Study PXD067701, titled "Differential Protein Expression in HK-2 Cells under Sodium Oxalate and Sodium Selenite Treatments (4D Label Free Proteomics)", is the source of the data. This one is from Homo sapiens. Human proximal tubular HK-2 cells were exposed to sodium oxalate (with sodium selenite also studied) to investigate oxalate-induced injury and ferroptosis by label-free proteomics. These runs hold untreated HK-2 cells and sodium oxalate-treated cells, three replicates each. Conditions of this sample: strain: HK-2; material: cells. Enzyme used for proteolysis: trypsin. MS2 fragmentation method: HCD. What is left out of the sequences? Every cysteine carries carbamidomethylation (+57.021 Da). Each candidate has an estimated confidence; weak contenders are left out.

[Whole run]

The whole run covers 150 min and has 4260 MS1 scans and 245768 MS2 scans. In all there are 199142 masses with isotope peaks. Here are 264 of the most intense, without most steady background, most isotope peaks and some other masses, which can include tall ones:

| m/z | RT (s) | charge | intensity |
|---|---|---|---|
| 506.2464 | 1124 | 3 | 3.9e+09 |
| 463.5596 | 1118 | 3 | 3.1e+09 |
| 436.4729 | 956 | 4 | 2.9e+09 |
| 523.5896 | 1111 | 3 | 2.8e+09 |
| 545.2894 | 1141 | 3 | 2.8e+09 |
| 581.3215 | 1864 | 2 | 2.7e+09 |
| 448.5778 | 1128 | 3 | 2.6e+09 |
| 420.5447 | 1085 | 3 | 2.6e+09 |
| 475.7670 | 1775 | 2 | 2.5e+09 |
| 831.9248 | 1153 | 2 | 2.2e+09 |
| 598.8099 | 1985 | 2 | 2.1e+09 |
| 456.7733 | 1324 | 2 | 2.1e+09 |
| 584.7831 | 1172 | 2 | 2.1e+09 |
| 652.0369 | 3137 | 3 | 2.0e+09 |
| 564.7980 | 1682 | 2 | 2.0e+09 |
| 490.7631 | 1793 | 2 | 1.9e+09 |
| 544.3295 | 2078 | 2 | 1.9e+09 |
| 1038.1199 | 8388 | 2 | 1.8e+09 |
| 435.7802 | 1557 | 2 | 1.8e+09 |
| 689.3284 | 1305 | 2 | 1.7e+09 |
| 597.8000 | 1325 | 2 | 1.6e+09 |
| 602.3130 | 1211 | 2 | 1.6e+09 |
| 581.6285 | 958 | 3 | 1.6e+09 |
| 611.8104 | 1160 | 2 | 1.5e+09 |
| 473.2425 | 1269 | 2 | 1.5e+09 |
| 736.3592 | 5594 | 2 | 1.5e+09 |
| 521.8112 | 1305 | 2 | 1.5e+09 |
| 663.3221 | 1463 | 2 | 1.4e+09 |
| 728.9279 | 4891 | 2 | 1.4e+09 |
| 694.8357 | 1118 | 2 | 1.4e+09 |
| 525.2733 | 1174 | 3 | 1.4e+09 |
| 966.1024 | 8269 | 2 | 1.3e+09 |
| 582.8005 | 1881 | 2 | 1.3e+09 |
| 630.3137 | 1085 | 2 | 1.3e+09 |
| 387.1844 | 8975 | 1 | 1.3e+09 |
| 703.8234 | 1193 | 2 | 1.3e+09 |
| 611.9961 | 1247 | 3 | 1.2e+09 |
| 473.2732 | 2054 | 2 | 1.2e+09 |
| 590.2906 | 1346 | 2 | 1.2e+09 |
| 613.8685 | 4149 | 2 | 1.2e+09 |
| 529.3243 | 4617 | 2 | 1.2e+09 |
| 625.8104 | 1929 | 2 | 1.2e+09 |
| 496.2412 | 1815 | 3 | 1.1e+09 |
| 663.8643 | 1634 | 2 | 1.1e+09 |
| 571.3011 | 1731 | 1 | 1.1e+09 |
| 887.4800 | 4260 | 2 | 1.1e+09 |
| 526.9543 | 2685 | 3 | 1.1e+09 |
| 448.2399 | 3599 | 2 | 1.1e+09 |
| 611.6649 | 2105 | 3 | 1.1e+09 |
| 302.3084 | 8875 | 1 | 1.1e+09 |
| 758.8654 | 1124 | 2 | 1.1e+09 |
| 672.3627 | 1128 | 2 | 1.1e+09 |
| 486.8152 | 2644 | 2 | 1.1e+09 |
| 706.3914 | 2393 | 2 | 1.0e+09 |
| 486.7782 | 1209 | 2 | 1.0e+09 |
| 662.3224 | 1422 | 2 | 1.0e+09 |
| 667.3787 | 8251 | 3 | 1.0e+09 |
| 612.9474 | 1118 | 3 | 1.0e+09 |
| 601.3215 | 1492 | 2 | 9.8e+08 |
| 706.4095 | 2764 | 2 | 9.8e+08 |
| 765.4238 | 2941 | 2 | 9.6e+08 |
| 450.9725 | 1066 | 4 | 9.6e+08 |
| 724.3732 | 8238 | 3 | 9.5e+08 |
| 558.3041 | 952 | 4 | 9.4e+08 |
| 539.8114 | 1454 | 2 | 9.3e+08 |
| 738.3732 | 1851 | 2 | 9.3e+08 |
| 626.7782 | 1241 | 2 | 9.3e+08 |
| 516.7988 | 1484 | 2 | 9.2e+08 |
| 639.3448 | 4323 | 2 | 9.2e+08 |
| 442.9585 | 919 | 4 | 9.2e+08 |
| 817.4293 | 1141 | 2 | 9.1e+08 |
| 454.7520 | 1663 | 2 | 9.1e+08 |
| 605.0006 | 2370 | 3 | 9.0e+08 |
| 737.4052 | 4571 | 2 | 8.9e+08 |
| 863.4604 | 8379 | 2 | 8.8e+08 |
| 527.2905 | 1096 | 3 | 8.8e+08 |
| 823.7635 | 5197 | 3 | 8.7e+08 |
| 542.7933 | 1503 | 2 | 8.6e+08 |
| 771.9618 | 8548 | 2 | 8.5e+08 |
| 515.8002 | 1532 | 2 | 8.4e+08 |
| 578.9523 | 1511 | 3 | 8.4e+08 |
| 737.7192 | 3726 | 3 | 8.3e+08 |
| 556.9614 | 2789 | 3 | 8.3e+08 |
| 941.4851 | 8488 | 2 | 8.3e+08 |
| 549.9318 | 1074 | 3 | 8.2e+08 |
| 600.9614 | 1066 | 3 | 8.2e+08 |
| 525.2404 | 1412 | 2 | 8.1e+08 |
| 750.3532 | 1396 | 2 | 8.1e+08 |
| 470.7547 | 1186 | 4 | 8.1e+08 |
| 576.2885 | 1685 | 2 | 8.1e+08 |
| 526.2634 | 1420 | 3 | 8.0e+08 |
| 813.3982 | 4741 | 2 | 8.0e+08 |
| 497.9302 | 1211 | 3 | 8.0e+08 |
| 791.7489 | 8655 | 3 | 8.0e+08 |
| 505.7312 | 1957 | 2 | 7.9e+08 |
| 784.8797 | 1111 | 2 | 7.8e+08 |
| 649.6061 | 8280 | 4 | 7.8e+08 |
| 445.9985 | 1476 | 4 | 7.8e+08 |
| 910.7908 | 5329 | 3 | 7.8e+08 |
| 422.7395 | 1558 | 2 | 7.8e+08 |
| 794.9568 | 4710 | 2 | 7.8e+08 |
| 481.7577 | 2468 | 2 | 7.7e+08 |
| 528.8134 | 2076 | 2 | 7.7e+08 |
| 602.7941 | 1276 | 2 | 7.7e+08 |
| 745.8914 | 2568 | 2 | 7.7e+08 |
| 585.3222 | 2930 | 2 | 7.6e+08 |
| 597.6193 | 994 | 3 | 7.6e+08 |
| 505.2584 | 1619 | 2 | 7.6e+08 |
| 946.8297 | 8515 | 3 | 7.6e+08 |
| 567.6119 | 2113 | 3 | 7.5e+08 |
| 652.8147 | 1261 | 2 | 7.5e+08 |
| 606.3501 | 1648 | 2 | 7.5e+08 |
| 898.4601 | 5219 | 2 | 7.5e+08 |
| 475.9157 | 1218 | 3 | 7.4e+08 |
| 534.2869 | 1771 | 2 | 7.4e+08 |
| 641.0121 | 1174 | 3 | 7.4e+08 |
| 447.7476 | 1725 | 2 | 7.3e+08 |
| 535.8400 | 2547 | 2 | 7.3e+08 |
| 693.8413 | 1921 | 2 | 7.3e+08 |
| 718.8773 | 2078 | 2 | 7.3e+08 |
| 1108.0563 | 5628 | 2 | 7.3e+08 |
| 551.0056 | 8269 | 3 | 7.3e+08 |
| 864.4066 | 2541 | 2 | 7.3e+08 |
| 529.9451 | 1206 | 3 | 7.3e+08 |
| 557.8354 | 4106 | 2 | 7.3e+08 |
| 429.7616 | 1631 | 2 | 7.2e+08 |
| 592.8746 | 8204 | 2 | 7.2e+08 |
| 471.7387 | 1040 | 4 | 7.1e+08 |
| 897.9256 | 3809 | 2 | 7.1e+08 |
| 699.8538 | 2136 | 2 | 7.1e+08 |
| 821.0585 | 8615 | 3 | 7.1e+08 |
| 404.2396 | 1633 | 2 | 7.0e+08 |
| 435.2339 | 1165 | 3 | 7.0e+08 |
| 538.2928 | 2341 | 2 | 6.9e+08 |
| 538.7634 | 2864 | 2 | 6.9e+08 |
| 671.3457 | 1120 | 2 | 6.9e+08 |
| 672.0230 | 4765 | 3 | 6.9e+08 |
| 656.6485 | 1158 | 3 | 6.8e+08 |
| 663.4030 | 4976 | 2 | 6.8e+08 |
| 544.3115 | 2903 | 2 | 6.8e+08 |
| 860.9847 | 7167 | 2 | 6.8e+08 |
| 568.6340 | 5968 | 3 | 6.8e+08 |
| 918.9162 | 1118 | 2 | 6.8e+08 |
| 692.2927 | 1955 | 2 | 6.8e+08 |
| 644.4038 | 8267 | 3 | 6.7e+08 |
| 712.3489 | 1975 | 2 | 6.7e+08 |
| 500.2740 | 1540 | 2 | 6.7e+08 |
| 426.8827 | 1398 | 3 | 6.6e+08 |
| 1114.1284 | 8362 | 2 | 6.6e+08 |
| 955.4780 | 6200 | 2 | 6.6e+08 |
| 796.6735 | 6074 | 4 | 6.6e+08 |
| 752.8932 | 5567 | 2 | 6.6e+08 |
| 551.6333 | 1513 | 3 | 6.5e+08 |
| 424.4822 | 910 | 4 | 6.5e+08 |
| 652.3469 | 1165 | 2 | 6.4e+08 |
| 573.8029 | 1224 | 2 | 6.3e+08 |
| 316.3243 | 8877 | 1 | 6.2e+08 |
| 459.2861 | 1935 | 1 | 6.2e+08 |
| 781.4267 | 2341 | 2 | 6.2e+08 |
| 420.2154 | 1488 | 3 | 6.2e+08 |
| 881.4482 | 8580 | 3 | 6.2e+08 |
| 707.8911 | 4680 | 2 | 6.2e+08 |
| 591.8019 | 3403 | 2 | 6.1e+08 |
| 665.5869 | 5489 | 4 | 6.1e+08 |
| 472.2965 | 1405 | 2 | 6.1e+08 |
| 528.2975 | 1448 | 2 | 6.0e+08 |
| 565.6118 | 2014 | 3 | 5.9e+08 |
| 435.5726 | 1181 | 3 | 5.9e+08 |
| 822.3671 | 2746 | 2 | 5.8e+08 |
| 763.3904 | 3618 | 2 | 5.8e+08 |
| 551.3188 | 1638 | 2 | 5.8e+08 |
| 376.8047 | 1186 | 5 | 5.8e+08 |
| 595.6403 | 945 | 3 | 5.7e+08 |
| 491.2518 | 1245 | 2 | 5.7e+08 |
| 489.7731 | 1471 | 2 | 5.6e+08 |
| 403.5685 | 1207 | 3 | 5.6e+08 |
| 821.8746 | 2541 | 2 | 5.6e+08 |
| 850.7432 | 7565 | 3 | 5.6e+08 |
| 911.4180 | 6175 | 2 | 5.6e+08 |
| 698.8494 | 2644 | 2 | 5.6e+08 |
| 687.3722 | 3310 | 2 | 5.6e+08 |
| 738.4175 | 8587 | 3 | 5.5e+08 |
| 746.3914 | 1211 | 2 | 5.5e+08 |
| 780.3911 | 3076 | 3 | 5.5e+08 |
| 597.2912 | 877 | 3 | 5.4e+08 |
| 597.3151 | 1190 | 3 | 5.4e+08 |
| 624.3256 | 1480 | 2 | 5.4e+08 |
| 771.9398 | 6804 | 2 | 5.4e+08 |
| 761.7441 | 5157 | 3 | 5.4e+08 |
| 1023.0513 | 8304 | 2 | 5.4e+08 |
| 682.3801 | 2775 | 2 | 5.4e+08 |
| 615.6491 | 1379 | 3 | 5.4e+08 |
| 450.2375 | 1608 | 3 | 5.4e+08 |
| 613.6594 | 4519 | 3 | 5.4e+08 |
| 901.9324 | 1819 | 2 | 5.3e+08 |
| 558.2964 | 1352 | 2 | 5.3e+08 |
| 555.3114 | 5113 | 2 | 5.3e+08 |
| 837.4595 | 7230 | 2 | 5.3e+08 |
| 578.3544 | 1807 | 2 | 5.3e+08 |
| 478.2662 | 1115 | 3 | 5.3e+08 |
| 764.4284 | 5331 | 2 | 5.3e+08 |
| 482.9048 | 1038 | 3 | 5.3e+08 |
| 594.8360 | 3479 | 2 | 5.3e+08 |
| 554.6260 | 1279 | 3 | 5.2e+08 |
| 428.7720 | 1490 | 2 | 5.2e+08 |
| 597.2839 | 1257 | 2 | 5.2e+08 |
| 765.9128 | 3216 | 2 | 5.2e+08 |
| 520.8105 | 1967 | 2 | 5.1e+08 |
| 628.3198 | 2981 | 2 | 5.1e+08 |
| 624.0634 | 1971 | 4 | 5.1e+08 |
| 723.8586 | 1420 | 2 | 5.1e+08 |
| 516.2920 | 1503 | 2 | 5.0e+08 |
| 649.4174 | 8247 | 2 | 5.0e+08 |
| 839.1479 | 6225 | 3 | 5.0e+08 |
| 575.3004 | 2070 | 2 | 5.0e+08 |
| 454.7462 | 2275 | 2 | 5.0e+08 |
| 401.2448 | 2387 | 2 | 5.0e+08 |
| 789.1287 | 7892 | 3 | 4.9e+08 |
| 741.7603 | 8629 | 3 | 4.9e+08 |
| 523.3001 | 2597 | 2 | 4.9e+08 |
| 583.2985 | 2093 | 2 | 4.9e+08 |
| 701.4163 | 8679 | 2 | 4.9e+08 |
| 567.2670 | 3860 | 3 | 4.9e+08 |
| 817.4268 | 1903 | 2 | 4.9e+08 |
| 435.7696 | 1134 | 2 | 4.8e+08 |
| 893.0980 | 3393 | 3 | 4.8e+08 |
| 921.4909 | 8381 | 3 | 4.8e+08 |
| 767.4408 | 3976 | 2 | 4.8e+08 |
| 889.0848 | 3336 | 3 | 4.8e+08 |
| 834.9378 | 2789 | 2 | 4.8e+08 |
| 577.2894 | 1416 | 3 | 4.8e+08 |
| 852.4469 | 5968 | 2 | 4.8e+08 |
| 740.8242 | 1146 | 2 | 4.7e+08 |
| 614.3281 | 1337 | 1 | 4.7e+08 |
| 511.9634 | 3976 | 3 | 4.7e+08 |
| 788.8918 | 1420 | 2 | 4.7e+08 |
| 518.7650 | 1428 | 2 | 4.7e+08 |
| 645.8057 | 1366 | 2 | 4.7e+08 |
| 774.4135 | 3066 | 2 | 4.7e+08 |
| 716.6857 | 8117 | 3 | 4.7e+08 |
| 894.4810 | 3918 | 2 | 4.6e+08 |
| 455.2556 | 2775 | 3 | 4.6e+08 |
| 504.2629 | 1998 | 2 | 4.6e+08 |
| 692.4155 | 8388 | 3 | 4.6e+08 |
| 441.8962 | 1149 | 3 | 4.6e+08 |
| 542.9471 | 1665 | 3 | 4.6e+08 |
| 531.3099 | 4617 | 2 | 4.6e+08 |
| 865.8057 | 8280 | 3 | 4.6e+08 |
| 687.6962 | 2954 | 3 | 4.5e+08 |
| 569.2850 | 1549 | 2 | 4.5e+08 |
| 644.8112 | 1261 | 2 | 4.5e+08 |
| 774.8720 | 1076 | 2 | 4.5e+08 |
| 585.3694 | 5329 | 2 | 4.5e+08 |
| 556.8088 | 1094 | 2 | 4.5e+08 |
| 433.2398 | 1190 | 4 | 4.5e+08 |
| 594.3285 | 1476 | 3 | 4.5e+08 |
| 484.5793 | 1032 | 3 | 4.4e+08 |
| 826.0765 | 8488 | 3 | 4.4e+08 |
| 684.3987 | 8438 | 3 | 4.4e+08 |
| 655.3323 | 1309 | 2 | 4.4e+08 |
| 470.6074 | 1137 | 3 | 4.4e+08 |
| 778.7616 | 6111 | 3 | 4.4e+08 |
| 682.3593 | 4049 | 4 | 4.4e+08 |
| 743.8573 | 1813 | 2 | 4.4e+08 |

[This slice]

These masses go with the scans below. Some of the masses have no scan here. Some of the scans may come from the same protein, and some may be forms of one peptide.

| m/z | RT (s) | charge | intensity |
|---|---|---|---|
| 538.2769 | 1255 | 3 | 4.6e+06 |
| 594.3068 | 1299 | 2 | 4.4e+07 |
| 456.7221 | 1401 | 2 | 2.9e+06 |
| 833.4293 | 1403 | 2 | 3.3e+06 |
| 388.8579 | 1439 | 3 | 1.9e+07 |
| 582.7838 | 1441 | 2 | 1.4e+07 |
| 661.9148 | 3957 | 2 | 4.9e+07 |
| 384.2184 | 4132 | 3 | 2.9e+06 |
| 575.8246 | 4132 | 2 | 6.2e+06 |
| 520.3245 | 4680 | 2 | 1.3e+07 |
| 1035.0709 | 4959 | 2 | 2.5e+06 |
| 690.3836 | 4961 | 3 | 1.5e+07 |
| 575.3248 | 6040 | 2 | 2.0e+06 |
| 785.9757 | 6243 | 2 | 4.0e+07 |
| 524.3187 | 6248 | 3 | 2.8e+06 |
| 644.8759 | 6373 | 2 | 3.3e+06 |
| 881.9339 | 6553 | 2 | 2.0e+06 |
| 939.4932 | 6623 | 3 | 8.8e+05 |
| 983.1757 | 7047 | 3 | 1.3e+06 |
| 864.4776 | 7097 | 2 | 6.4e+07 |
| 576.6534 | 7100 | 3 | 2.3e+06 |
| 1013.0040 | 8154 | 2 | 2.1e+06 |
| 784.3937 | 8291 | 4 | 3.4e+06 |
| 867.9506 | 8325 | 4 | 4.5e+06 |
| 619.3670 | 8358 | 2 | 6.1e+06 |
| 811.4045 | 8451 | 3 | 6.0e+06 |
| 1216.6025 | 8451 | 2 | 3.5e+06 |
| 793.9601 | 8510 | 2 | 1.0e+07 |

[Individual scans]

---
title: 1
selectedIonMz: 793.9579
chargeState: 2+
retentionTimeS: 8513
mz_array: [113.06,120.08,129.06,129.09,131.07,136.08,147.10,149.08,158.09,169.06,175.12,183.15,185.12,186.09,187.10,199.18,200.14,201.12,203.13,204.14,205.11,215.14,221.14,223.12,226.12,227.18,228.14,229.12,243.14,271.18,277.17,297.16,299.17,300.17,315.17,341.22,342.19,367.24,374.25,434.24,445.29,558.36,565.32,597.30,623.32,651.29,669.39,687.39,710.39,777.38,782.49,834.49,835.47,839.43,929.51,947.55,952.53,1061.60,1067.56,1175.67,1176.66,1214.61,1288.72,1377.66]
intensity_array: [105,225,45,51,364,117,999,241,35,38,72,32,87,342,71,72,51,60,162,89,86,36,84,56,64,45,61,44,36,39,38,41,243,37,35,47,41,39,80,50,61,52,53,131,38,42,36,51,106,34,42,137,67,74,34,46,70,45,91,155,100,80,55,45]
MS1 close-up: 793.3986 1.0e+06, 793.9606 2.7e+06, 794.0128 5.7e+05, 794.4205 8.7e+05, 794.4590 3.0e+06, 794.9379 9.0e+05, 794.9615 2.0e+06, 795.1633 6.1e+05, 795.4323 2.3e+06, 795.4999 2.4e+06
Fragment annotation:
186.09 → b2
299.17 → b3
120.08 → F immonium
1175.67 → y11
834.49 → y8
204.14 → y2
374.25 → y4
445.29 → y5
228.14 → internal GLG
1288.72 → y12
558.36 → y6
687.39 → y7
947.55 → y9
1061.60 → y10
271.18 → a3
623.32 → b6-NH3
169.06 → b2-NH3
669.39 → y7-H2O
158.09 → a2
Possible peptides: {"ANLINNIFELAGLGK": "almost certain"}
Protein: Leucyl-cystinyl aminopeptidase (LNPEP, Q9UIQ6)

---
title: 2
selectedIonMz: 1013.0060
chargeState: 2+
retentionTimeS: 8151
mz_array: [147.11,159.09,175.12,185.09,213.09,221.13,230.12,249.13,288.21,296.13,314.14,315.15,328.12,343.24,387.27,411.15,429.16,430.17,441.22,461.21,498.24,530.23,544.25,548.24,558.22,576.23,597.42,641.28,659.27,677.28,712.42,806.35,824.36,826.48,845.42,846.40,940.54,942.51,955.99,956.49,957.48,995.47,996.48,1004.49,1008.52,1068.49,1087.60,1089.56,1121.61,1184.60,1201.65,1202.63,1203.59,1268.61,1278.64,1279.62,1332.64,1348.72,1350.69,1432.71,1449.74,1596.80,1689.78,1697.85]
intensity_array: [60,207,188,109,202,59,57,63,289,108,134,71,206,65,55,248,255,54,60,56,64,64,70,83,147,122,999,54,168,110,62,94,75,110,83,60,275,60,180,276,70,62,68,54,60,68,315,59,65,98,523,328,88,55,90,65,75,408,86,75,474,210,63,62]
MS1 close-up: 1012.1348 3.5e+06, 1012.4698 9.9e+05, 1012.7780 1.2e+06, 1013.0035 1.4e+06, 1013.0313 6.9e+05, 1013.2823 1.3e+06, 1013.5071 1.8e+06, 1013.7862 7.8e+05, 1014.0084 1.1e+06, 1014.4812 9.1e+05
Fragment annotation:
597.42 → y5
1201.65 → y10
1449.74 → y12
1348.72 → y11
1087.60 → y9
288.21 → y2
940.54 → y8
429.16 → b4
411.15 → b4-H2O
1596.80 → y13
328.12 → b3
213.09 → b2
175.12 → y1
659.27 → b6-H2O
558.22 → b5-H2O
314.14 → internal PDT
576.23 → b5
677.28 → b6
826.48 → y7
185.09 → a2
296.13 → internal PDT-H2O
1184.60 → y10-NH3
806.35 → b7-H2O
548.24 → a5
1432.71 → y12-NH3
824.36 → b7
249.13 → internal TF
1697.85 → y14
712.42 → y6
221.13 → internal TF-CO
461.21 → internal PDTF
387.27 → y3
1004.49 → parent-NH3++
Possible peptides: {"DPDTFTFNFNNDPLVLR": "almost certain"}
Protein: DNA dC->dU-editing enzyme APOBEC-3B (APOBEC3B, Q9UH17)

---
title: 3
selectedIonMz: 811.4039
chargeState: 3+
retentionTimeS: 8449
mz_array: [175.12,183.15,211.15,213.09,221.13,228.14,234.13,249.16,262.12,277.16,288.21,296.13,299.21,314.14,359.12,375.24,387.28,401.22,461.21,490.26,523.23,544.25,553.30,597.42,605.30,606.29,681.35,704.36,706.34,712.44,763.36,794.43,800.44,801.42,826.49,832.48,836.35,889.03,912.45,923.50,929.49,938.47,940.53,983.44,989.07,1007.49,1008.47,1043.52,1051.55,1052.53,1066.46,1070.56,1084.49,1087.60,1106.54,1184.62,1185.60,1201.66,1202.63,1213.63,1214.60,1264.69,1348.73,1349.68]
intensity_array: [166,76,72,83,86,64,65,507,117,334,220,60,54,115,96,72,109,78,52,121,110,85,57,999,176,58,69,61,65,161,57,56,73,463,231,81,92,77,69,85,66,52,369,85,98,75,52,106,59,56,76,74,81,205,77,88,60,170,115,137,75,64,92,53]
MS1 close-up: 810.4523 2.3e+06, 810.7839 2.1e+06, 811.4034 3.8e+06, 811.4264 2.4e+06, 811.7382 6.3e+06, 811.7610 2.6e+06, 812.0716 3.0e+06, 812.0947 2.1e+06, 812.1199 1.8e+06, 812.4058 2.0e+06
Relative to scan 2, the neutral mass is about 407.19 Da heavier. Shared peaks include scan 2's y2, y3, y5, y7, y8, y9, y10 and y11. Shifted by that mass: scan 2's b5 to 983.44 (b8 here).
Fragment annotation:
597.42 → y5
249.16 → a2
940.53 → y8
277.16 → b2
826.49 → y7
288.21 → y2
1087.60 → y9
1201.66 → y10
175.12 → y1
712.44 → y6
314.14 → internal PDT
523.23 → b4
387.28 → y3
1348.73 → y11
1184.62 → y10-NH3
923.50 → y8-NH3
983.44 → b8
213.09 → internal DP
183.15 → internal PL-CO
1066.46 → b9-H2O
211.15 → internal PL
296.13 → internal PDT-H2O
299.21 → y5++
Possible peptides: {"YLMDPDTFTFNFNNDPLVLR": "almost certain"}
Protein: DNA dC->dU-editing enzyme APOBEC-3B (APOBEC3B, Q9UH17)

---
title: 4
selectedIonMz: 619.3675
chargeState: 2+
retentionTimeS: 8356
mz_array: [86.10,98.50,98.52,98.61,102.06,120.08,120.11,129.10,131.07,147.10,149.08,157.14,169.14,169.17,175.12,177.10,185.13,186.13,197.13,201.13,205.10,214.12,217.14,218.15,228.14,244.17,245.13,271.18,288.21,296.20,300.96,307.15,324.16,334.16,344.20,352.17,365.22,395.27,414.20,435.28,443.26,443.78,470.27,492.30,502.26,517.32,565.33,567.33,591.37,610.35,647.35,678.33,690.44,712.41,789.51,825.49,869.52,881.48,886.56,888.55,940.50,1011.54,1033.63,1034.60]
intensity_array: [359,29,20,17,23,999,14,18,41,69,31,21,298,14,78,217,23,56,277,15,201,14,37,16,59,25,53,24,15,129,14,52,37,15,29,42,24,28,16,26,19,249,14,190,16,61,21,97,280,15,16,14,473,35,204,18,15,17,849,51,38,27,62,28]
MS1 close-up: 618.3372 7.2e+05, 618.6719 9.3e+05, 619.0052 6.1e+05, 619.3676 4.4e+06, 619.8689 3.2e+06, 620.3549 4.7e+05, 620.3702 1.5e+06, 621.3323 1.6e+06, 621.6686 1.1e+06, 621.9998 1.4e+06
Fragment annotation:
120.08 → F immonium
886.56 → y8
690.44 → y6
86.10 → L/I immonium
169.14 → internal PV-CO
591.37 → y5
197.13 → internal PV
443.78 → y8++
177.10 → a2
789.51 → y7
205.10 → b2
492.30 → y4
296.20 → internal PVV
175.12 → y1
1033.63 → y9
517.32 → y9++
245.13 → internal FP
352.17 → b3
217.14 → internal FP-CO
344.20 → internal FPV
395.27 → internal PVVV
435.28 → y3
271.18 → y2-NH3
288.21 → y2
334.16 → b3-H2O
Possible peptides: {"GFFPVVVGFIR": "almost certain"}
Protein: Vesicle transport protein GOT1B (GOLT1B, Q9Y3E0)

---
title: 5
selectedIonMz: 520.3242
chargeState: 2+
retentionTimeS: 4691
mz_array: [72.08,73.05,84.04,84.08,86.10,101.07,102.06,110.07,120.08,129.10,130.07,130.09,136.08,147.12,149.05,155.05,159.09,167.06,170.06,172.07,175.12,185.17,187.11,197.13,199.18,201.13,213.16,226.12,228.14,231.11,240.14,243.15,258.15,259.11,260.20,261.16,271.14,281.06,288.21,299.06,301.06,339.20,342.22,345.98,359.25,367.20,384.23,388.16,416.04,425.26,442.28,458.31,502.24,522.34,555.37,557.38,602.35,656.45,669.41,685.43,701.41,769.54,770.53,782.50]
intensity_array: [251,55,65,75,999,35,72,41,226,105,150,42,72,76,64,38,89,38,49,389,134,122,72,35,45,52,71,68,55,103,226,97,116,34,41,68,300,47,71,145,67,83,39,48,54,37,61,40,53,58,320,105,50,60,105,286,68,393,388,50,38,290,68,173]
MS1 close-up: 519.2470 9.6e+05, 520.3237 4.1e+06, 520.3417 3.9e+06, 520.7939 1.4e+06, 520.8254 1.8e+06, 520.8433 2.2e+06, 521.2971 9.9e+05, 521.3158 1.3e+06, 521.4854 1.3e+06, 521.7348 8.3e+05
Fragment annotation:
86.10 → L/I immonium
669.41 → y6
442.28 → y4
240.14 → b3-H2O
782.50 → y7
175.12 → y1
258.15 → b3
555.37 → y5
288.21 → y2
425.26 → y4-NH3
Possible peptides: {"GSLLNLPGIR": "almost certain"}
Protein: Vesicle transport protein GOT1B (GOLT1B, Q9Y3E0)

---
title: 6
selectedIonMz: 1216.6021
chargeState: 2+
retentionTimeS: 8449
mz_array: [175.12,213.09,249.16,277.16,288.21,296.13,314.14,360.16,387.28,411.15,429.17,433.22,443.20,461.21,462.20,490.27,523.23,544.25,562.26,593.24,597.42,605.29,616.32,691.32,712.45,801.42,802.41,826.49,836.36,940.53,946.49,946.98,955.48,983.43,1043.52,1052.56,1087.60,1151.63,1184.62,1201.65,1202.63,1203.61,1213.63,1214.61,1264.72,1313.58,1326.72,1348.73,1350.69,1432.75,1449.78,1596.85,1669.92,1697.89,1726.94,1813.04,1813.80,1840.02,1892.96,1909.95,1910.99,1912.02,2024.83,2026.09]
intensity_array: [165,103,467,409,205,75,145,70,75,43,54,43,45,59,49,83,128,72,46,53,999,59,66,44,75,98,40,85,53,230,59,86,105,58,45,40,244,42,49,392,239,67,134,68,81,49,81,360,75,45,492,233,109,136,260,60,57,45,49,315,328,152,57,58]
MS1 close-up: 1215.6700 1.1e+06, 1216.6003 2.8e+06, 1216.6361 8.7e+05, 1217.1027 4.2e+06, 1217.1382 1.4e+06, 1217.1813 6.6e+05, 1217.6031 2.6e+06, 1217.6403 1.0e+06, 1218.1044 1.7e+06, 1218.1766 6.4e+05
Same neutral mass as scan 3, at another charge and at about the same time. Recurring here: that scan's y3, y5, y6, y7, y8, y9, y10 and y11.
Fragment annotation:
597.42 → y5
1449.78 → y12
249.16 → a2
277.16 → b2
1201.65 → y10
1348.73 → y11
1909.95 → y16
1087.60 → y9
1596.85 → y13
940.53 → y8
288.21 → y2
175.12 → y1
314.14 → internal PDT
1697.89 → y14
523.23 → b4
955.48 → y16++
213.09 → internal DP
946.98 → y16-NH3++
826.49 → y7
712.45 → y6
387.28 → y3
296.13 → internal PDT-H2O
360.16 → internal LMD
461.21 → internal PDTF
946.49 → y16-H2O++
983.43 → b8
429.17 → internal DPDT
836.36 → b7
1184.62 → y10-NH3
1892.96 → y16-NH3
562.26 → internal PDTFT
1432.75 → y12-NH3
Possible peptides: {"YLMDPDTFTFNFNNDPLVLR": "almost certain"}
Protein: DNA dC->dU-editing enzyme APOBEC-3B (APOBEC3B, Q9UH17)

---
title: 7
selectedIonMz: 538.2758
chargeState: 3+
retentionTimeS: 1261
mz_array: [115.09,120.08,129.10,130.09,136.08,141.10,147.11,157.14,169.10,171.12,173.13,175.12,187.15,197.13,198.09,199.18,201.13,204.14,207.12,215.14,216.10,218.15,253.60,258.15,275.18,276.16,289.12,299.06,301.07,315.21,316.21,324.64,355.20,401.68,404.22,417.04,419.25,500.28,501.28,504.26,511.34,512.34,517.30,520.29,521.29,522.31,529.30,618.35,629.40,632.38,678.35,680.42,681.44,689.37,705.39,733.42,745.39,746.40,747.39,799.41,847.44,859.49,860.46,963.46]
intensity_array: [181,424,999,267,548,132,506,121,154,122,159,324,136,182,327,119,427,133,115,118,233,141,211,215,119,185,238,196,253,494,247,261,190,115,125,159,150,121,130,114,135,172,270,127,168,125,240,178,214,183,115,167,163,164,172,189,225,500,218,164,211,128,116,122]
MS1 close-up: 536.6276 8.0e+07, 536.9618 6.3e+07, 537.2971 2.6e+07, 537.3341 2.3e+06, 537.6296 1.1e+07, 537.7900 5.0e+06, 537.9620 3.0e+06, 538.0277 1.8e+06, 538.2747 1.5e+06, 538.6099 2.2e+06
Fragment annotation:
129.10 → y1-H2O
136.08 → Y immonium
147.11 → y1
517.30 → y5
130.09 → y1-NH3
324.64 → b6++
289.12 → b5++
253.60 → b4++
204.14 → y2
404.22 → y4
500.28 → y5-NH3
275.18 → y3
401.68 → b8-H2O++
Possible peptides: {"HCHAAAATYILEAGK": "almost certain"}
Protein: COMM domain-containing protein 3 (COMMD3, Q9UBI1)

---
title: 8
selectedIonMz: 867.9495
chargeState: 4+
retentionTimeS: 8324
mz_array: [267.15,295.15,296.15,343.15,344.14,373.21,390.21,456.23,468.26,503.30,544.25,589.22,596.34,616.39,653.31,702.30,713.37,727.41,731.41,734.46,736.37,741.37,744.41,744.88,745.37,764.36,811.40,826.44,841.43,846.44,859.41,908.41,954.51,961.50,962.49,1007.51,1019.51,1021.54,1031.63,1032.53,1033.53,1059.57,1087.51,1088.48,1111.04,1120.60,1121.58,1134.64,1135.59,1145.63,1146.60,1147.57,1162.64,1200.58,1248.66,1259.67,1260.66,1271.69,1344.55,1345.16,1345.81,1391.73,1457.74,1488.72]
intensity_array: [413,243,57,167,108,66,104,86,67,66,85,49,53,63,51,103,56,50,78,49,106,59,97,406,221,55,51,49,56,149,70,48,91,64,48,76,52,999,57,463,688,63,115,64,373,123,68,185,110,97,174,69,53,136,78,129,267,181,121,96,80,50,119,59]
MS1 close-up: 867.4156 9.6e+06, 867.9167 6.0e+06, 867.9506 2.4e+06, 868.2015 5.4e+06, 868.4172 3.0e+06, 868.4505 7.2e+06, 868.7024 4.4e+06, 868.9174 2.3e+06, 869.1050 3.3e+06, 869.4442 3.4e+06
Fragment annotation:
1021.54 → y9
267.15 → a2
1111.04 → y19++
295.15 → b2
1134.64 → y10
1271.69 → y11
1120.60 → b9
1457.74 → y12
390.21 → b3-H2O
1248.66 → b10
1007.51 → b8
859.41 → b15-H2O++
961.50 → y16++
653.31 → b5
811.40 → y7
Possible peptides: {"FFLNMKPEIQPSDTSYLWHIPLSYVTEGR": "highly likely"}
Protein: Leucyl-cystinyl aminopeptidase (LNPEP, Q9UIQ6)
Probably mixed in: MDPMNIWDDIITNR/2 at m/z 867.41, with y4 503.30, y5 616.39, b6 702.30, y6 731.41, y7 846.44, y8 1032.53

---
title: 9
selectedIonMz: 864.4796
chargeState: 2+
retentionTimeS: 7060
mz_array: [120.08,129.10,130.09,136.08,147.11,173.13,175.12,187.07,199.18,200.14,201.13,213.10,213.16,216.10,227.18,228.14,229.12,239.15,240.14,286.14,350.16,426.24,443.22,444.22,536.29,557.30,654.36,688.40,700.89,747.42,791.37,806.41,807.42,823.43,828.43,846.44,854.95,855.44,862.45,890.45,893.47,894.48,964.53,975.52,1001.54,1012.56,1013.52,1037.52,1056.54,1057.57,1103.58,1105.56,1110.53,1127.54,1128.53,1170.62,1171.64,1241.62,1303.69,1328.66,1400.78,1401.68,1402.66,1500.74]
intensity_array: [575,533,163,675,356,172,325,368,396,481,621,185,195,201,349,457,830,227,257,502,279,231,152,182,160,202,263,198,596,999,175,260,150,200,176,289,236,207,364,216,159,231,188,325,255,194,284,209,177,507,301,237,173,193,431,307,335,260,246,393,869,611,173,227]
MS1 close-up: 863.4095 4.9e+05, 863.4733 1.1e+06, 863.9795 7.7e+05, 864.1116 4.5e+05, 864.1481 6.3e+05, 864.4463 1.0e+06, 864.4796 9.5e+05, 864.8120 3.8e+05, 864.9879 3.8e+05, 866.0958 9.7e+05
Fragment annotation:
747.42 → y6
1400.78 → y12
229.12 → b2
136.08 → Y immonium
201.13 → a2
700.89 → y12++
862.45 → y7
975.52 → y8
175.12 → y1
1103.58 → y9
654.36 → internal PSLQLD
1303.69 → y11
426.24 → internal PSLQ
Possible peptides: {"DLVPSLQLDPAQIYR": "almost certain"}
Protein: DNA dC->dU-editing enzyme APOBEC-3B (APOBEC3B, Q9UH17) (or a close relative)

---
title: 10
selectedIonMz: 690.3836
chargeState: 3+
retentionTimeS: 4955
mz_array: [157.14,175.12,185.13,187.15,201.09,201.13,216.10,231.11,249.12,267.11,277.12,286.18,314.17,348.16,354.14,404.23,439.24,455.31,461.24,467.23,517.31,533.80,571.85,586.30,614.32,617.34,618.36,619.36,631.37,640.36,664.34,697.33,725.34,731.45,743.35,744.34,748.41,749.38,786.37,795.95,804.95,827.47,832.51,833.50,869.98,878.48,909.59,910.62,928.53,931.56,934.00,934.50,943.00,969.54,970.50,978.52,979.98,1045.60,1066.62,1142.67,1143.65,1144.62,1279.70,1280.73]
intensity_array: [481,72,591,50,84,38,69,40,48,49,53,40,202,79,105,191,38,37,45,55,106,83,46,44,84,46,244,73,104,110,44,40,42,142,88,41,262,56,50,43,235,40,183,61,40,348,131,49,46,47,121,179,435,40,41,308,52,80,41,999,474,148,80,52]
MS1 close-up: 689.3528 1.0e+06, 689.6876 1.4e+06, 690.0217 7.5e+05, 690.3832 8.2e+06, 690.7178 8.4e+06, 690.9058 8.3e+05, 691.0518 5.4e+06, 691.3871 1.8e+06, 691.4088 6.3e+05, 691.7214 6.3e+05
Fragment annotation:
1142.67 → y11
185.13 → b2
157.14 → a2
943.00 → y17++
878.48 → y16++
978.52 → y18++
748.41 → y14++
618.36 → y6
804.95 → y15++
314.17 → b3
404.23 → y4
934.50 → y17-NH3++
731.45 → y7
934.00 → y17-H2O++
640.36 → y12++
517.31 → y5
354.14 → internal SEH
631.37 → y12-H2O++
201.09 → internal AE
1279.70 → y12
1045.60 → y10
348.16 → internal AEF
175.12 → y1
467.23 → internal LSEH
277.12 → internal EF
267.11 → internal EH
249.12 → internal EF-CO
931.56 → y9
461.24 → b4
795.95 → y15-H2O++
869.98 → y16-NH3++
286.18 → a3
201.13 → internal LS
Possible peptides: {"LAEFLSEHPNVTLTISAAR": "almost certain"}
Protein: DNA dC->dU-editing enzyme APOBEC-3B (APOBEC3B, Q9UH17)

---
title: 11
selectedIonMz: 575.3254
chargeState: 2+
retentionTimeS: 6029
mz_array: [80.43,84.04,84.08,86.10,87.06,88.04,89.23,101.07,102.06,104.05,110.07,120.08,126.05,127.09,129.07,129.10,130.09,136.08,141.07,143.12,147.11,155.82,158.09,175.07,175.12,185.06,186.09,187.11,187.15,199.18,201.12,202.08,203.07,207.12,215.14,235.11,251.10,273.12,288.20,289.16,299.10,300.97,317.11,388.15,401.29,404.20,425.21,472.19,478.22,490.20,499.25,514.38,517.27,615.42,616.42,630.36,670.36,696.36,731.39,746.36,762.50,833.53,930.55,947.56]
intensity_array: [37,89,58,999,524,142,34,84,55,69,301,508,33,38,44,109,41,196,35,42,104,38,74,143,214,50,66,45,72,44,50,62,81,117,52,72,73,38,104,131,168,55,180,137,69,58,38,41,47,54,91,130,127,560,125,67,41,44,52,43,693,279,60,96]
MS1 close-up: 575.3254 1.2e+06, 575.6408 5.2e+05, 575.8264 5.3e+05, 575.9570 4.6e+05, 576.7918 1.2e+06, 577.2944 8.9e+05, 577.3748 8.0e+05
Fragment annotation:
86.10 → L/I immonium
762.50 → y6
615.42 → y5
87.06 → N immonium
120.08 → F immonium
833.53 → y7
175.12 → y1
317.11 → b3
299.10 → b3-H2O
175.07 → a2
88.04 → a1
388.15 → b4
514.38 → y4
288.20 → y2
947.56 → y8
203.07 → b2
158.09 → y1-NH3
187.15 → internal TL-CO
401.29 → y3
186.09 → internal NA
202.08 → internal SN
930.55 → y8-NH3
215.14 → internal TL
185.06 → b2-H2O
273.12 → internal SNA
Possible peptides: {"DSNAFTLLLR": "almost certain"}
Protein: COMM domain-containing protein 3 (COMMD3, Q9UBI1)

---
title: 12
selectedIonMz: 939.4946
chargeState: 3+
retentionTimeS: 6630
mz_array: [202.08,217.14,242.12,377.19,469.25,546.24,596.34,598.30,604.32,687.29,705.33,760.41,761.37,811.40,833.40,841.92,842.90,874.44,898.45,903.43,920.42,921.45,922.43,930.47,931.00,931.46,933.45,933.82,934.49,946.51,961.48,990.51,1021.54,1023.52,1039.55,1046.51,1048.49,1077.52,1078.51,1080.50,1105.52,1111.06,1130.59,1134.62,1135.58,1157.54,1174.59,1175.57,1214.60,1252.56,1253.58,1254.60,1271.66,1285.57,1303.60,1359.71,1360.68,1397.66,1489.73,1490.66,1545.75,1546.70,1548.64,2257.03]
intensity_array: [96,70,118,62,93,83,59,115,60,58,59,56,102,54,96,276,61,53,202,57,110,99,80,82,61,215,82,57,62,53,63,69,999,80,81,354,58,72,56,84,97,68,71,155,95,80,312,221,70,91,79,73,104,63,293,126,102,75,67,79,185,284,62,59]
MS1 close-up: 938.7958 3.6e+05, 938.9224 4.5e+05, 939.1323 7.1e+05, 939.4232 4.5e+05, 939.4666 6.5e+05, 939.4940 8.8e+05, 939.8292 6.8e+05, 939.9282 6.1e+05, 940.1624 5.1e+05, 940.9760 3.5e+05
Relative to scan 8, this peptide measures about 652.31 Da lighter. Shared peaks include that scan's y7, y9, y10, y11, y16++ and y19++. Shifted by that mass: scan 8's b10 to 596.34 (b5 here).
Fragment annotation:
1021.54 → y9
841.92 → b14++
898.45 → b15++
1545.75 → b13
1134.62 → y10
1271.66 → y11
833.40 → b14-NH3++
1111.06 → y19++
961.48 → y16++
596.34 → b5
933.82 → parent-NH3+++
811.40 → y7
Possible peptides: {"KPEIQPSDTSYLWHIPLSYVTEGR": "highly likely"}
Protein: Leucyl-cystinyl aminopeptidase (LNPEP, Q9UIQ6)

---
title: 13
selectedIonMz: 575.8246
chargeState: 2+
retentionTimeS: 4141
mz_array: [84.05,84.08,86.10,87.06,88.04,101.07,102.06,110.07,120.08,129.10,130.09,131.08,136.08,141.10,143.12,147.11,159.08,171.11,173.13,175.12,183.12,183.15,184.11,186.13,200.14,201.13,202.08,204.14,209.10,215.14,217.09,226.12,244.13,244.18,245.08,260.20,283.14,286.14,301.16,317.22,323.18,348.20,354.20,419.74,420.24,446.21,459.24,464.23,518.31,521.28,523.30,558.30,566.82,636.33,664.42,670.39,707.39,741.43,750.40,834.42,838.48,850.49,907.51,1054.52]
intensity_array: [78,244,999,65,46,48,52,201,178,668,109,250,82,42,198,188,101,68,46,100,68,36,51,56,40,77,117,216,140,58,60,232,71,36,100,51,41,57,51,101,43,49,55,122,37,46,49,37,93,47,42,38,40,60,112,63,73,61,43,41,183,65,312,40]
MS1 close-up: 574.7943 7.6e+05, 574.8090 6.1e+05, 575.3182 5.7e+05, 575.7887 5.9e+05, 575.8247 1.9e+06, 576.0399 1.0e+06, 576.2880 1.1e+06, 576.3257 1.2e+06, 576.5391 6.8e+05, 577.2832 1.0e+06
Fragment annotation:
86.10 → L/I immonium
129.10 → y1-H2O
907.51 → y8
84.08 → K-NH3 immonium
226.12 → b2-H2O
204.14 → y2
147.11 → y1
120.08 → F immonium
664.42 → y6
130.09 → y1-NH3
317.22 → y3
518.31 → y9++
244.13 → b2
850.49 → y7
186.13 → y2-H2O
301.16 → b3
348.20 → internal SFL
459.24 → internal KGWS
88.04 → a1
834.42 → b7
283.14 → b3-H2O
566.82 → parent-H2O++
Possible peptides: {"DKGWSFLLGK": "almost certain"}
Protein: Leucyl-cystinyl aminopeptidase (LNPEP, Q9UIQ6)

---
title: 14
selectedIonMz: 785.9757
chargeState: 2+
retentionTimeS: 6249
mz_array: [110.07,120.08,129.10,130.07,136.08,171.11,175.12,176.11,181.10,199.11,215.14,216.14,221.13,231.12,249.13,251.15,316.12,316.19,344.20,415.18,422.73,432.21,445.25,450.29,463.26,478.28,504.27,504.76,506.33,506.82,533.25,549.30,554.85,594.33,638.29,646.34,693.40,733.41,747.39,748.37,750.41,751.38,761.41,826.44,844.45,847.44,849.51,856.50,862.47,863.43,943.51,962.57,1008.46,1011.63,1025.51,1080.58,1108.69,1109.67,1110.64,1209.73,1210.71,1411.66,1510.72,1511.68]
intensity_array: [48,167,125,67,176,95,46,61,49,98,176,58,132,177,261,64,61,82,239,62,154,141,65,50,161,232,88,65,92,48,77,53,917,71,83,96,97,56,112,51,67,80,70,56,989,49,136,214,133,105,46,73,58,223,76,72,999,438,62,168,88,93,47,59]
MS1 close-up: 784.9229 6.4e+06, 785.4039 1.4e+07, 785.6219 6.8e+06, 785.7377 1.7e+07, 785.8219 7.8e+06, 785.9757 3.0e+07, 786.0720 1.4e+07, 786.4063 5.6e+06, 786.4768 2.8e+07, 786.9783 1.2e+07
Fragment annotation:
1108.69 → y11
554.85 → y11++
249.13 → b2
344.20 → b3-H2O
1011.63 → y10
231.12 → b2-H2O
1209.73 → y12
120.08 → F immonium
463.26 → b4
221.13 → a2
129.10 → y1-H2O
506.33 → y10++
594.33 → internal PPTAQV
445.25 → b4-H2O
Possible peptides: {"FTITPPTAQVVGVLK": "highly likely"}
Protein: F-actin-capping protein subunit alpha-1 (CAPZA1, P52907)

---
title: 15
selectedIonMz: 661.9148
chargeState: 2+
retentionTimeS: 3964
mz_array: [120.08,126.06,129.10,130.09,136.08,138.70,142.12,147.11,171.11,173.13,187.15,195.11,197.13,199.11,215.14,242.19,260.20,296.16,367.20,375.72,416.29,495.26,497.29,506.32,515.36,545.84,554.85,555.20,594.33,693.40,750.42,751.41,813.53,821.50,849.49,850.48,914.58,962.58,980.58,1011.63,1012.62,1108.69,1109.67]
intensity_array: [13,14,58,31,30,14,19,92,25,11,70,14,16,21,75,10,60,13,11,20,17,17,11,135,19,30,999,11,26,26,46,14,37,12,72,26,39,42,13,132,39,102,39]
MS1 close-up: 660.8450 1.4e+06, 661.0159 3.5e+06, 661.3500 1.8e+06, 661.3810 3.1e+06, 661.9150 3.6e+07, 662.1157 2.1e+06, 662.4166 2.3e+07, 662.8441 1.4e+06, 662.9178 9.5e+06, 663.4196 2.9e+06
Compared with scan 14, the neutral mass is about 248.12 Da lighter. Shared peaks include scan 14's y10, y10++, y11 and y11++. Shifted by that mass: scan 14's b4 to 215.14 (b2 here).
Fragment annotation:
554.85 → y11++
506.32 → y10++
1011.63 → y10
1108.69 → y11
147.11 → y1
215.14 → b2
187.15 → a2
260.20 → y2
129.10 → y1-H2O
914.58 → y9
813.53 → y8
130.09 → y1-NH3
545.84 → y11-H2O++
594.33 → internal PPTAQV
171.11 → internal TP-CO
199.11 → internal TP
515.36 → y5
495.26 → internal PPTAQ
416.29 → y4
197.13 → b2-H2O
195.11 → internal PP
296.16 → internal TPP
367.20 → internal PPTA
Possible peptides: {"ITPPTAQVVGVLK": "almost certain"}
Protein: F-actin-capping protein subunit alpha-1 (CAPZA1, P52907)

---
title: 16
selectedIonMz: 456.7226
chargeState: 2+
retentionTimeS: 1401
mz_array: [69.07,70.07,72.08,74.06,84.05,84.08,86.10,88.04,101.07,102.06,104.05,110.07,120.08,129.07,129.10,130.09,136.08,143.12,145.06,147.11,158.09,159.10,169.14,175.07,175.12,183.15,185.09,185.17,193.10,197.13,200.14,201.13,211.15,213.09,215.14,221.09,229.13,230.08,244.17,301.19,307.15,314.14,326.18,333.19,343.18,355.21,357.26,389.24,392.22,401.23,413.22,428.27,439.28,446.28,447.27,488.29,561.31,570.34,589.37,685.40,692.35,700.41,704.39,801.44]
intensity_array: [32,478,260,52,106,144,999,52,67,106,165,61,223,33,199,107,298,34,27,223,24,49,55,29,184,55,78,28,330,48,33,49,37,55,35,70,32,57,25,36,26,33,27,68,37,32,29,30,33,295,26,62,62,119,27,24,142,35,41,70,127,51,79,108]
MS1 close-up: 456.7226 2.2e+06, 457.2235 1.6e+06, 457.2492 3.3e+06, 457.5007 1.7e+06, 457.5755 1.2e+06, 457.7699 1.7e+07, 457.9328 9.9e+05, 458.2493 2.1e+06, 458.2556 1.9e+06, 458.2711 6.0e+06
Fragment annotation:
86.10 → L/I immonium
193.10 → a2
136.08 → Y immonium
175.12 → y1
104.05 → M immonium
561.31 → y5
692.35 → y6
446.28 → y4
221.09 → b2
333.19 → y3
428.27 → y4-H2O
88.04 → D immonium
158.09 → y1-NH3
Possible peptides: {"GYMDLASR": "highly likely"}
Protein: Leucyl-cystinyl aminopeptidase (LNPEP, Q9UIQ6)

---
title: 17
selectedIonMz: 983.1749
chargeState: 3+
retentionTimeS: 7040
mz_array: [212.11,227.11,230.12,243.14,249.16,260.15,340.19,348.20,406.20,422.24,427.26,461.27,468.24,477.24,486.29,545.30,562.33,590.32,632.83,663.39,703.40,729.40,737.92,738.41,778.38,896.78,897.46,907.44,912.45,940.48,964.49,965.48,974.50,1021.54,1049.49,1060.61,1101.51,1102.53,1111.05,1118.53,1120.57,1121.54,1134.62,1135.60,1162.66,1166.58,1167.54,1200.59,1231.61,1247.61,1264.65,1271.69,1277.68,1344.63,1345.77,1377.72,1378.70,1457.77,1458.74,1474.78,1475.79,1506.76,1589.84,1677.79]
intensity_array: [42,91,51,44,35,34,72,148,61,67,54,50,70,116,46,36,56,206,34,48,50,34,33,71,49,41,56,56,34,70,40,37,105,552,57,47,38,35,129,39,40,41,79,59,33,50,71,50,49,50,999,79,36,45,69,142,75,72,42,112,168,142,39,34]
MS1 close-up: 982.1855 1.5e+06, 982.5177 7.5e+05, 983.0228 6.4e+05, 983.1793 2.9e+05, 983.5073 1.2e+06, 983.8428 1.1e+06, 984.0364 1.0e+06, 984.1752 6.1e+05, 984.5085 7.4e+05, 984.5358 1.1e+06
Relative to scan 12, this peptide measures about 131.04 Da heavier. The peaks in common include that scan's y9, y10, y11 and y19++. Moved by the same mass, divided by the ion's charge: scan 12's b14++ to 907.44 (b15++ here).
Fragment annotation:
1021.54 → y9
1111.05 → y19++
1134.62 → y10
1271.69 → y11
1378.70 → b24-NH3++
1457.77 → y12
340.19 → internal PEI
406.20 → y7++
907.44 → b15++
1166.58 → y20-NH3++
1231.61 → y21++
1102.53 → y19-NH3++
260.15 → b2
Possible peptides: {"MKPEIQPSDTSYLWHIPLSYVTEGR": "highly likely"}
Protein: Leucyl-cystinyl aminopeptidase (LNPEP, Q9UIQ6)

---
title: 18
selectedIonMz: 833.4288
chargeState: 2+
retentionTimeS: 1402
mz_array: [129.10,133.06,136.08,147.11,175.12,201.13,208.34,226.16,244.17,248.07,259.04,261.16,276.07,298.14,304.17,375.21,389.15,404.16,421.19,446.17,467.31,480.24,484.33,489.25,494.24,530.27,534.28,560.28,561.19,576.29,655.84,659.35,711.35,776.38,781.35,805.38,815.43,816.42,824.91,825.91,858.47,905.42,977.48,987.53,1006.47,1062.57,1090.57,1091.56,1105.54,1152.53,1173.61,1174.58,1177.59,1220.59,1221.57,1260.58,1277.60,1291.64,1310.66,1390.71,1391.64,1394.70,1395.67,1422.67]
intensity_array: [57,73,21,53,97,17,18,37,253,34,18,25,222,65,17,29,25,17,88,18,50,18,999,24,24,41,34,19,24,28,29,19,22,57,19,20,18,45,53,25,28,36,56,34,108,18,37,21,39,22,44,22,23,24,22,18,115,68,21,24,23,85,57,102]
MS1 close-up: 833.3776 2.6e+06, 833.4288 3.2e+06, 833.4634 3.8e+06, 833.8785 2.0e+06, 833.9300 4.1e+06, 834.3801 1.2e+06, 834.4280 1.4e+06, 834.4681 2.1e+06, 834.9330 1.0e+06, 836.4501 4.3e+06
Fragment annotation:
244.17 → y2
1422.67 → b12
1291.64 → b11
129.10 → y1-H2O
977.48 → b8
147.11 → y1
824.91 → parent-NH3++
226.16 → y2-H2O
1090.57 → b9
375.21 → y3
576.29 → y5
489.25 → y4
1177.59 → b10
136.08 → Y immonium
805.38 → b6
480.24 → b8-H2O++
1062.57 → a9
Possible peptides: {"IRDEQYTALSNMPK": "almost certain"}
Protein: Leucyl-cystinyl aminopeptidase (LNPEP, Q9UIQ6)

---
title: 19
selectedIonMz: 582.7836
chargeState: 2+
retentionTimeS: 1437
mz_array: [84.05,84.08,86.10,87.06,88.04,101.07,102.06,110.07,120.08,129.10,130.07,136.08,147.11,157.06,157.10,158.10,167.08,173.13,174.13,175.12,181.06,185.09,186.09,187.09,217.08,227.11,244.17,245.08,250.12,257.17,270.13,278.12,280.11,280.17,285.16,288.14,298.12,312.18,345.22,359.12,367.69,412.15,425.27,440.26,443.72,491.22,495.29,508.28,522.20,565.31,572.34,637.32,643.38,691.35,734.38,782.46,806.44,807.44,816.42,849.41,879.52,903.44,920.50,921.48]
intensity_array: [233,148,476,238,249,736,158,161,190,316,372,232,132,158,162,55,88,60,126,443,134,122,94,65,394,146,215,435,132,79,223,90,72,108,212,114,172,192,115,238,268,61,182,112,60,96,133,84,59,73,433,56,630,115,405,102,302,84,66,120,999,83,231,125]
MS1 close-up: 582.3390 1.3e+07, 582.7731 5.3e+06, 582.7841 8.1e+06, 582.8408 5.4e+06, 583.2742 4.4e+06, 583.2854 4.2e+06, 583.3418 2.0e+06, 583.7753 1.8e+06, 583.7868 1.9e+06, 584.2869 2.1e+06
Fragment annotation:
643.38 → y5
86.10 → L/I immonium
175.12 → y1
245.08 → b2
572.34 → y4
217.08 → a2
806.44 → y6
88.04 → a1
359.12 → b3
87.06 → N immonium
84.05 → E-H2O immonium
136.08 → Y immonium
312.18 → y2
120.08 → F immonium
425.27 → y3
110.07 → H immonium
102.06 → E immonium
158.10 → y1-NH3
Possible peptides: {"DENYAFLHR": "almost certain"}
Protein: DNA dC->dU-editing enzyme APOBEC-3B (APOBEC3B, Q9UH17)

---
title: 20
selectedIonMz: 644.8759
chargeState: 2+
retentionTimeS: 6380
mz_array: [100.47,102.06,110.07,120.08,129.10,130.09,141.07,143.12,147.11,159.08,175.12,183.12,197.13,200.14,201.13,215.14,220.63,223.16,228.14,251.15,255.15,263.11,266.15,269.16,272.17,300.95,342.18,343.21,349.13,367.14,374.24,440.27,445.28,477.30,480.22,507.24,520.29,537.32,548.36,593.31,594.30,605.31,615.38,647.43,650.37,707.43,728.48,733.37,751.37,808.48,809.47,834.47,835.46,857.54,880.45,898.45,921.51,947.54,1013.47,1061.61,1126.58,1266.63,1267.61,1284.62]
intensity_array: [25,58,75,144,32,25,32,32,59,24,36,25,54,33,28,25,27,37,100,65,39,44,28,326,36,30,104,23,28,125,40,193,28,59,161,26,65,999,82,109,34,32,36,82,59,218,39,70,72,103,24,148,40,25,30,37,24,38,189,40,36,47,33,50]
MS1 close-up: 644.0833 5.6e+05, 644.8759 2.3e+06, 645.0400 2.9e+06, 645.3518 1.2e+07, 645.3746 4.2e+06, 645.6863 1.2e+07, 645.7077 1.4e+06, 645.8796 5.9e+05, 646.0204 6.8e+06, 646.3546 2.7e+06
Compared with scan 1, this peptide measures about 298.16 Da lighter. Recurring here: scan 1's y4, y5, y8 and y10.
Fragment annotation:
834.47 → y8
120.08 → F immonium
342.18 → b3
228.14 → b2
147.11 → y1
102.06 → E immonium
1061.61 → y10
374.24 → y4
200.14 → a2
129.10 → y1-H2O
445.28 → y5
130.09 → y1-NH3
Possible peptides: {"INNIFELAGLGK": "highly likely"}
Protein: Leucyl-cystinyl aminopeptidase (LNPEP, Q9UIQ6)

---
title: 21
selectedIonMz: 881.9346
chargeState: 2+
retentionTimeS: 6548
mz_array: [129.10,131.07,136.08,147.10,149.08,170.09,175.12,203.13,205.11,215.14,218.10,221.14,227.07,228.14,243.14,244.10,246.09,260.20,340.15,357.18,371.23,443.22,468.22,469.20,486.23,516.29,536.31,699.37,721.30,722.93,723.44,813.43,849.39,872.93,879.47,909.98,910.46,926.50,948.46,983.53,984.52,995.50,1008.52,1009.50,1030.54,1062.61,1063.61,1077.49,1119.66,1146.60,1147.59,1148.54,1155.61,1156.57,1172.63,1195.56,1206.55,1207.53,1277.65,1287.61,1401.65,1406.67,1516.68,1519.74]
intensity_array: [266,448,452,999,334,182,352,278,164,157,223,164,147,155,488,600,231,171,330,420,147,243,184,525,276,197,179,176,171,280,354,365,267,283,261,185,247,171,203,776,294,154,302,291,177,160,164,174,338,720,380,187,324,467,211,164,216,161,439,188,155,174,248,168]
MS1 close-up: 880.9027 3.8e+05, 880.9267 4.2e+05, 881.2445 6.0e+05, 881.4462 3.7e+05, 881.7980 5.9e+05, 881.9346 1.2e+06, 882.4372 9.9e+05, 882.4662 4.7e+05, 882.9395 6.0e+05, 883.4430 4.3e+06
Fragment annotation:
983.53 → y8
1146.60 → y9
244.10 → b2
469.20 → b4-NH3
136.08 → Y immonium
1277.65 → y10
357.18 → b3
813.43 → y6
340.15 → b3-NH3
872.93 → parent-H2O++
486.23 → b4
129.10 → y1-H2O
468.22 → b4-H2O
536.31 → y4
699.37 → y5
1406.67 → y11
260.20 → y2
926.50 → y7
1519.74 → y12
371.23 → y3-H2O
227.07 → b2-NH3
Possible peptides: {"QDLEMYGINYFEIK": "almost certain"}
Protein: Ezrin (EZR, P15311)

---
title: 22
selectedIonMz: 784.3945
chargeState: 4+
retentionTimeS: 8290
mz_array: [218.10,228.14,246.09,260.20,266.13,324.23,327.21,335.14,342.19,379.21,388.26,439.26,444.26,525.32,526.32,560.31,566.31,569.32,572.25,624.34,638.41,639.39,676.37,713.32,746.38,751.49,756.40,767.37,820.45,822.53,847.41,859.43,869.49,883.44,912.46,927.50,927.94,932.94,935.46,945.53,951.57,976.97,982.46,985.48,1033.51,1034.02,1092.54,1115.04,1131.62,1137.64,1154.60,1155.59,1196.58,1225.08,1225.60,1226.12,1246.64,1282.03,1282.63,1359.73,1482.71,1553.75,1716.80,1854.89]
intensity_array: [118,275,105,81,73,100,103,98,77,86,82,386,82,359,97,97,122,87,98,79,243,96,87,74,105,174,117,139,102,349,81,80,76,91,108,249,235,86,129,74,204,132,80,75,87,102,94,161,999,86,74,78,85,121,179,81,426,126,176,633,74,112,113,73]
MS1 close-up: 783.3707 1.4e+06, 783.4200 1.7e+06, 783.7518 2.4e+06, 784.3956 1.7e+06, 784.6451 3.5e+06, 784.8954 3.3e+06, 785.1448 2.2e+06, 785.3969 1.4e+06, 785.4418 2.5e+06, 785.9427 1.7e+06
Fragment annotation:
525.32 → y4
822.53 → y7
638.41 → y5
951.57 → y8
751.49 → y6
1115.04 → y18++
976.97 → y16++
1225.08 → y20++
1716.80 → y14
1553.75 → y13
327.21 → b3
569.32 → y9++
1033.51 → y17++
1137.64 → y9
932.94 → b16-H2O++
1196.58 → y19++
388.26 → y3
260.20 → y2
1482.71 → y12
Possible peptides: {"VNINMNGYYIVHYADDDWEALIHQLK": "almost certain"}
Protein: Leucyl-cystinyl aminopeptidase (LNPEP, Q9UIQ6)

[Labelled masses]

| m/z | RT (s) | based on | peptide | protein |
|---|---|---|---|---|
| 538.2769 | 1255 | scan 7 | HCHAAAATYILEAGK | COMMD3 |
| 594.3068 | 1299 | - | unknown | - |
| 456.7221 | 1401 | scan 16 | GYMDLASR | LNPEP |
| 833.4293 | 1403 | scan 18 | IRDEQYTALSNMPK | LNPEP |
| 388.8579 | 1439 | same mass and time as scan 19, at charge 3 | DENYAFLHR | APOBEC3B |
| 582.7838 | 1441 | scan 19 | DENYAFLHR | APOBEC3B |
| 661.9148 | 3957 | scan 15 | ITPPTAQVVGVLK | CAPZA1 |
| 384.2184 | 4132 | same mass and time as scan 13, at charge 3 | DKGWSFLLGK | LNPEP |
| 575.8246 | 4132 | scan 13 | DKGWSFLLGK | LNPEP |
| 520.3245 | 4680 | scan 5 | GSLLNLPGIR | GOLT1B |
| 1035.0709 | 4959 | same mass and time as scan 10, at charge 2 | LAEFLSEHPNVTLTISAAR | APOBEC3B |
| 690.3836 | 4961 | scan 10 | LAEFLSEHPNVTLTISAAR | APOBEC3B |
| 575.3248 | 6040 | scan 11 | DSNAFTLLLR | COMMD3 |
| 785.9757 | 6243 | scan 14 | FTITPPTAQVVGVLK | CAPZA1 |
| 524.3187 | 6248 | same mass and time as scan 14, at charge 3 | FTITPPTAQVVGVLK | CAPZA1 |
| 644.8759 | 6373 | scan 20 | INNIFELAGLGK | LNPEP |
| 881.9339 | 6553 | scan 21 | QDLEMYGINYFEIK | EZR |
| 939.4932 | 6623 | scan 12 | KPEIQPSDTSYLWHIPLSYVTEGR | LNPEP |
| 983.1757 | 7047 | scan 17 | MKPEIQPSDTSYLWHIPLSYVTEGR | LNPEP |
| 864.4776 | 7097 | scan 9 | DLVPSLQLDPAQIYR | APOBEC3B (or a close relative) |
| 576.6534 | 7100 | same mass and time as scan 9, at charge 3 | DLVPSLQLDPAQIYR | APOBEC3B (or a close relative) |
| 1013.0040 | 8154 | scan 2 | DPDTFTFNFNNDPLVLR | APOBEC3B |
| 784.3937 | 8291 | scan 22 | VNINMNGYYIVHYADDDWEALIHQLK | LNPEP |
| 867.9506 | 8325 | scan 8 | FFLNMKPEIQPSDTSYLWHIPLSYVTEGR | LNPEP |
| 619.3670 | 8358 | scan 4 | GFFPVVVGFIR | GOLT1B |
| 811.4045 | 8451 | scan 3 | YLMDPDTFTFNFNNDPLVLR | APOBEC3B |
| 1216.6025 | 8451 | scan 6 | YLMDPDTFTFNFNNDPLVLR | APOBEC3B |
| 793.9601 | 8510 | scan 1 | ANLINNIFELAGLGK | LNPEP |

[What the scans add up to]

- Scans 1, 8, 12, 13, 16, 17, 18, 20 and 22: 9 peptides of Leucyl-cystinyl aminopeptidase (LNPEP, Q9UIQ6). These scans cover residues 320-333, 635-663, 692-717, 729-743, 783-790 and 871-880 of its 1025 residues.
- Scans 2, 3, 6, 9, 10 and 19: 5 peptides of DNA dC->dU-editing enzyme APOBEC-3B (APOBEC3B, Q9UH17). These scans cover residues 104-122, 175-183, 191-210 and 260-274 of its 382 residues. 1 of the peptides could also come from a close relative.
- Scans 4 and 5: 2 peptides of Vesicle transport protein GOT1B (GOLT1B, Q9Y3E0). These scans cover residues 100-110 and 116-125 of its 138 residues.
- Scans 7 and 11: 2 peptides of COMM domain-containing protein 3 (COMMD3, Q9UBI1). These scans cover residues 21-30 and 61-75 of its 195 residues.
- Scans 14 and 15: 2 peptides of F-actin-capping protein subunit alpha-1 (CAPZA1, P52907). These scans cover residues 179-193 of its 286 residues.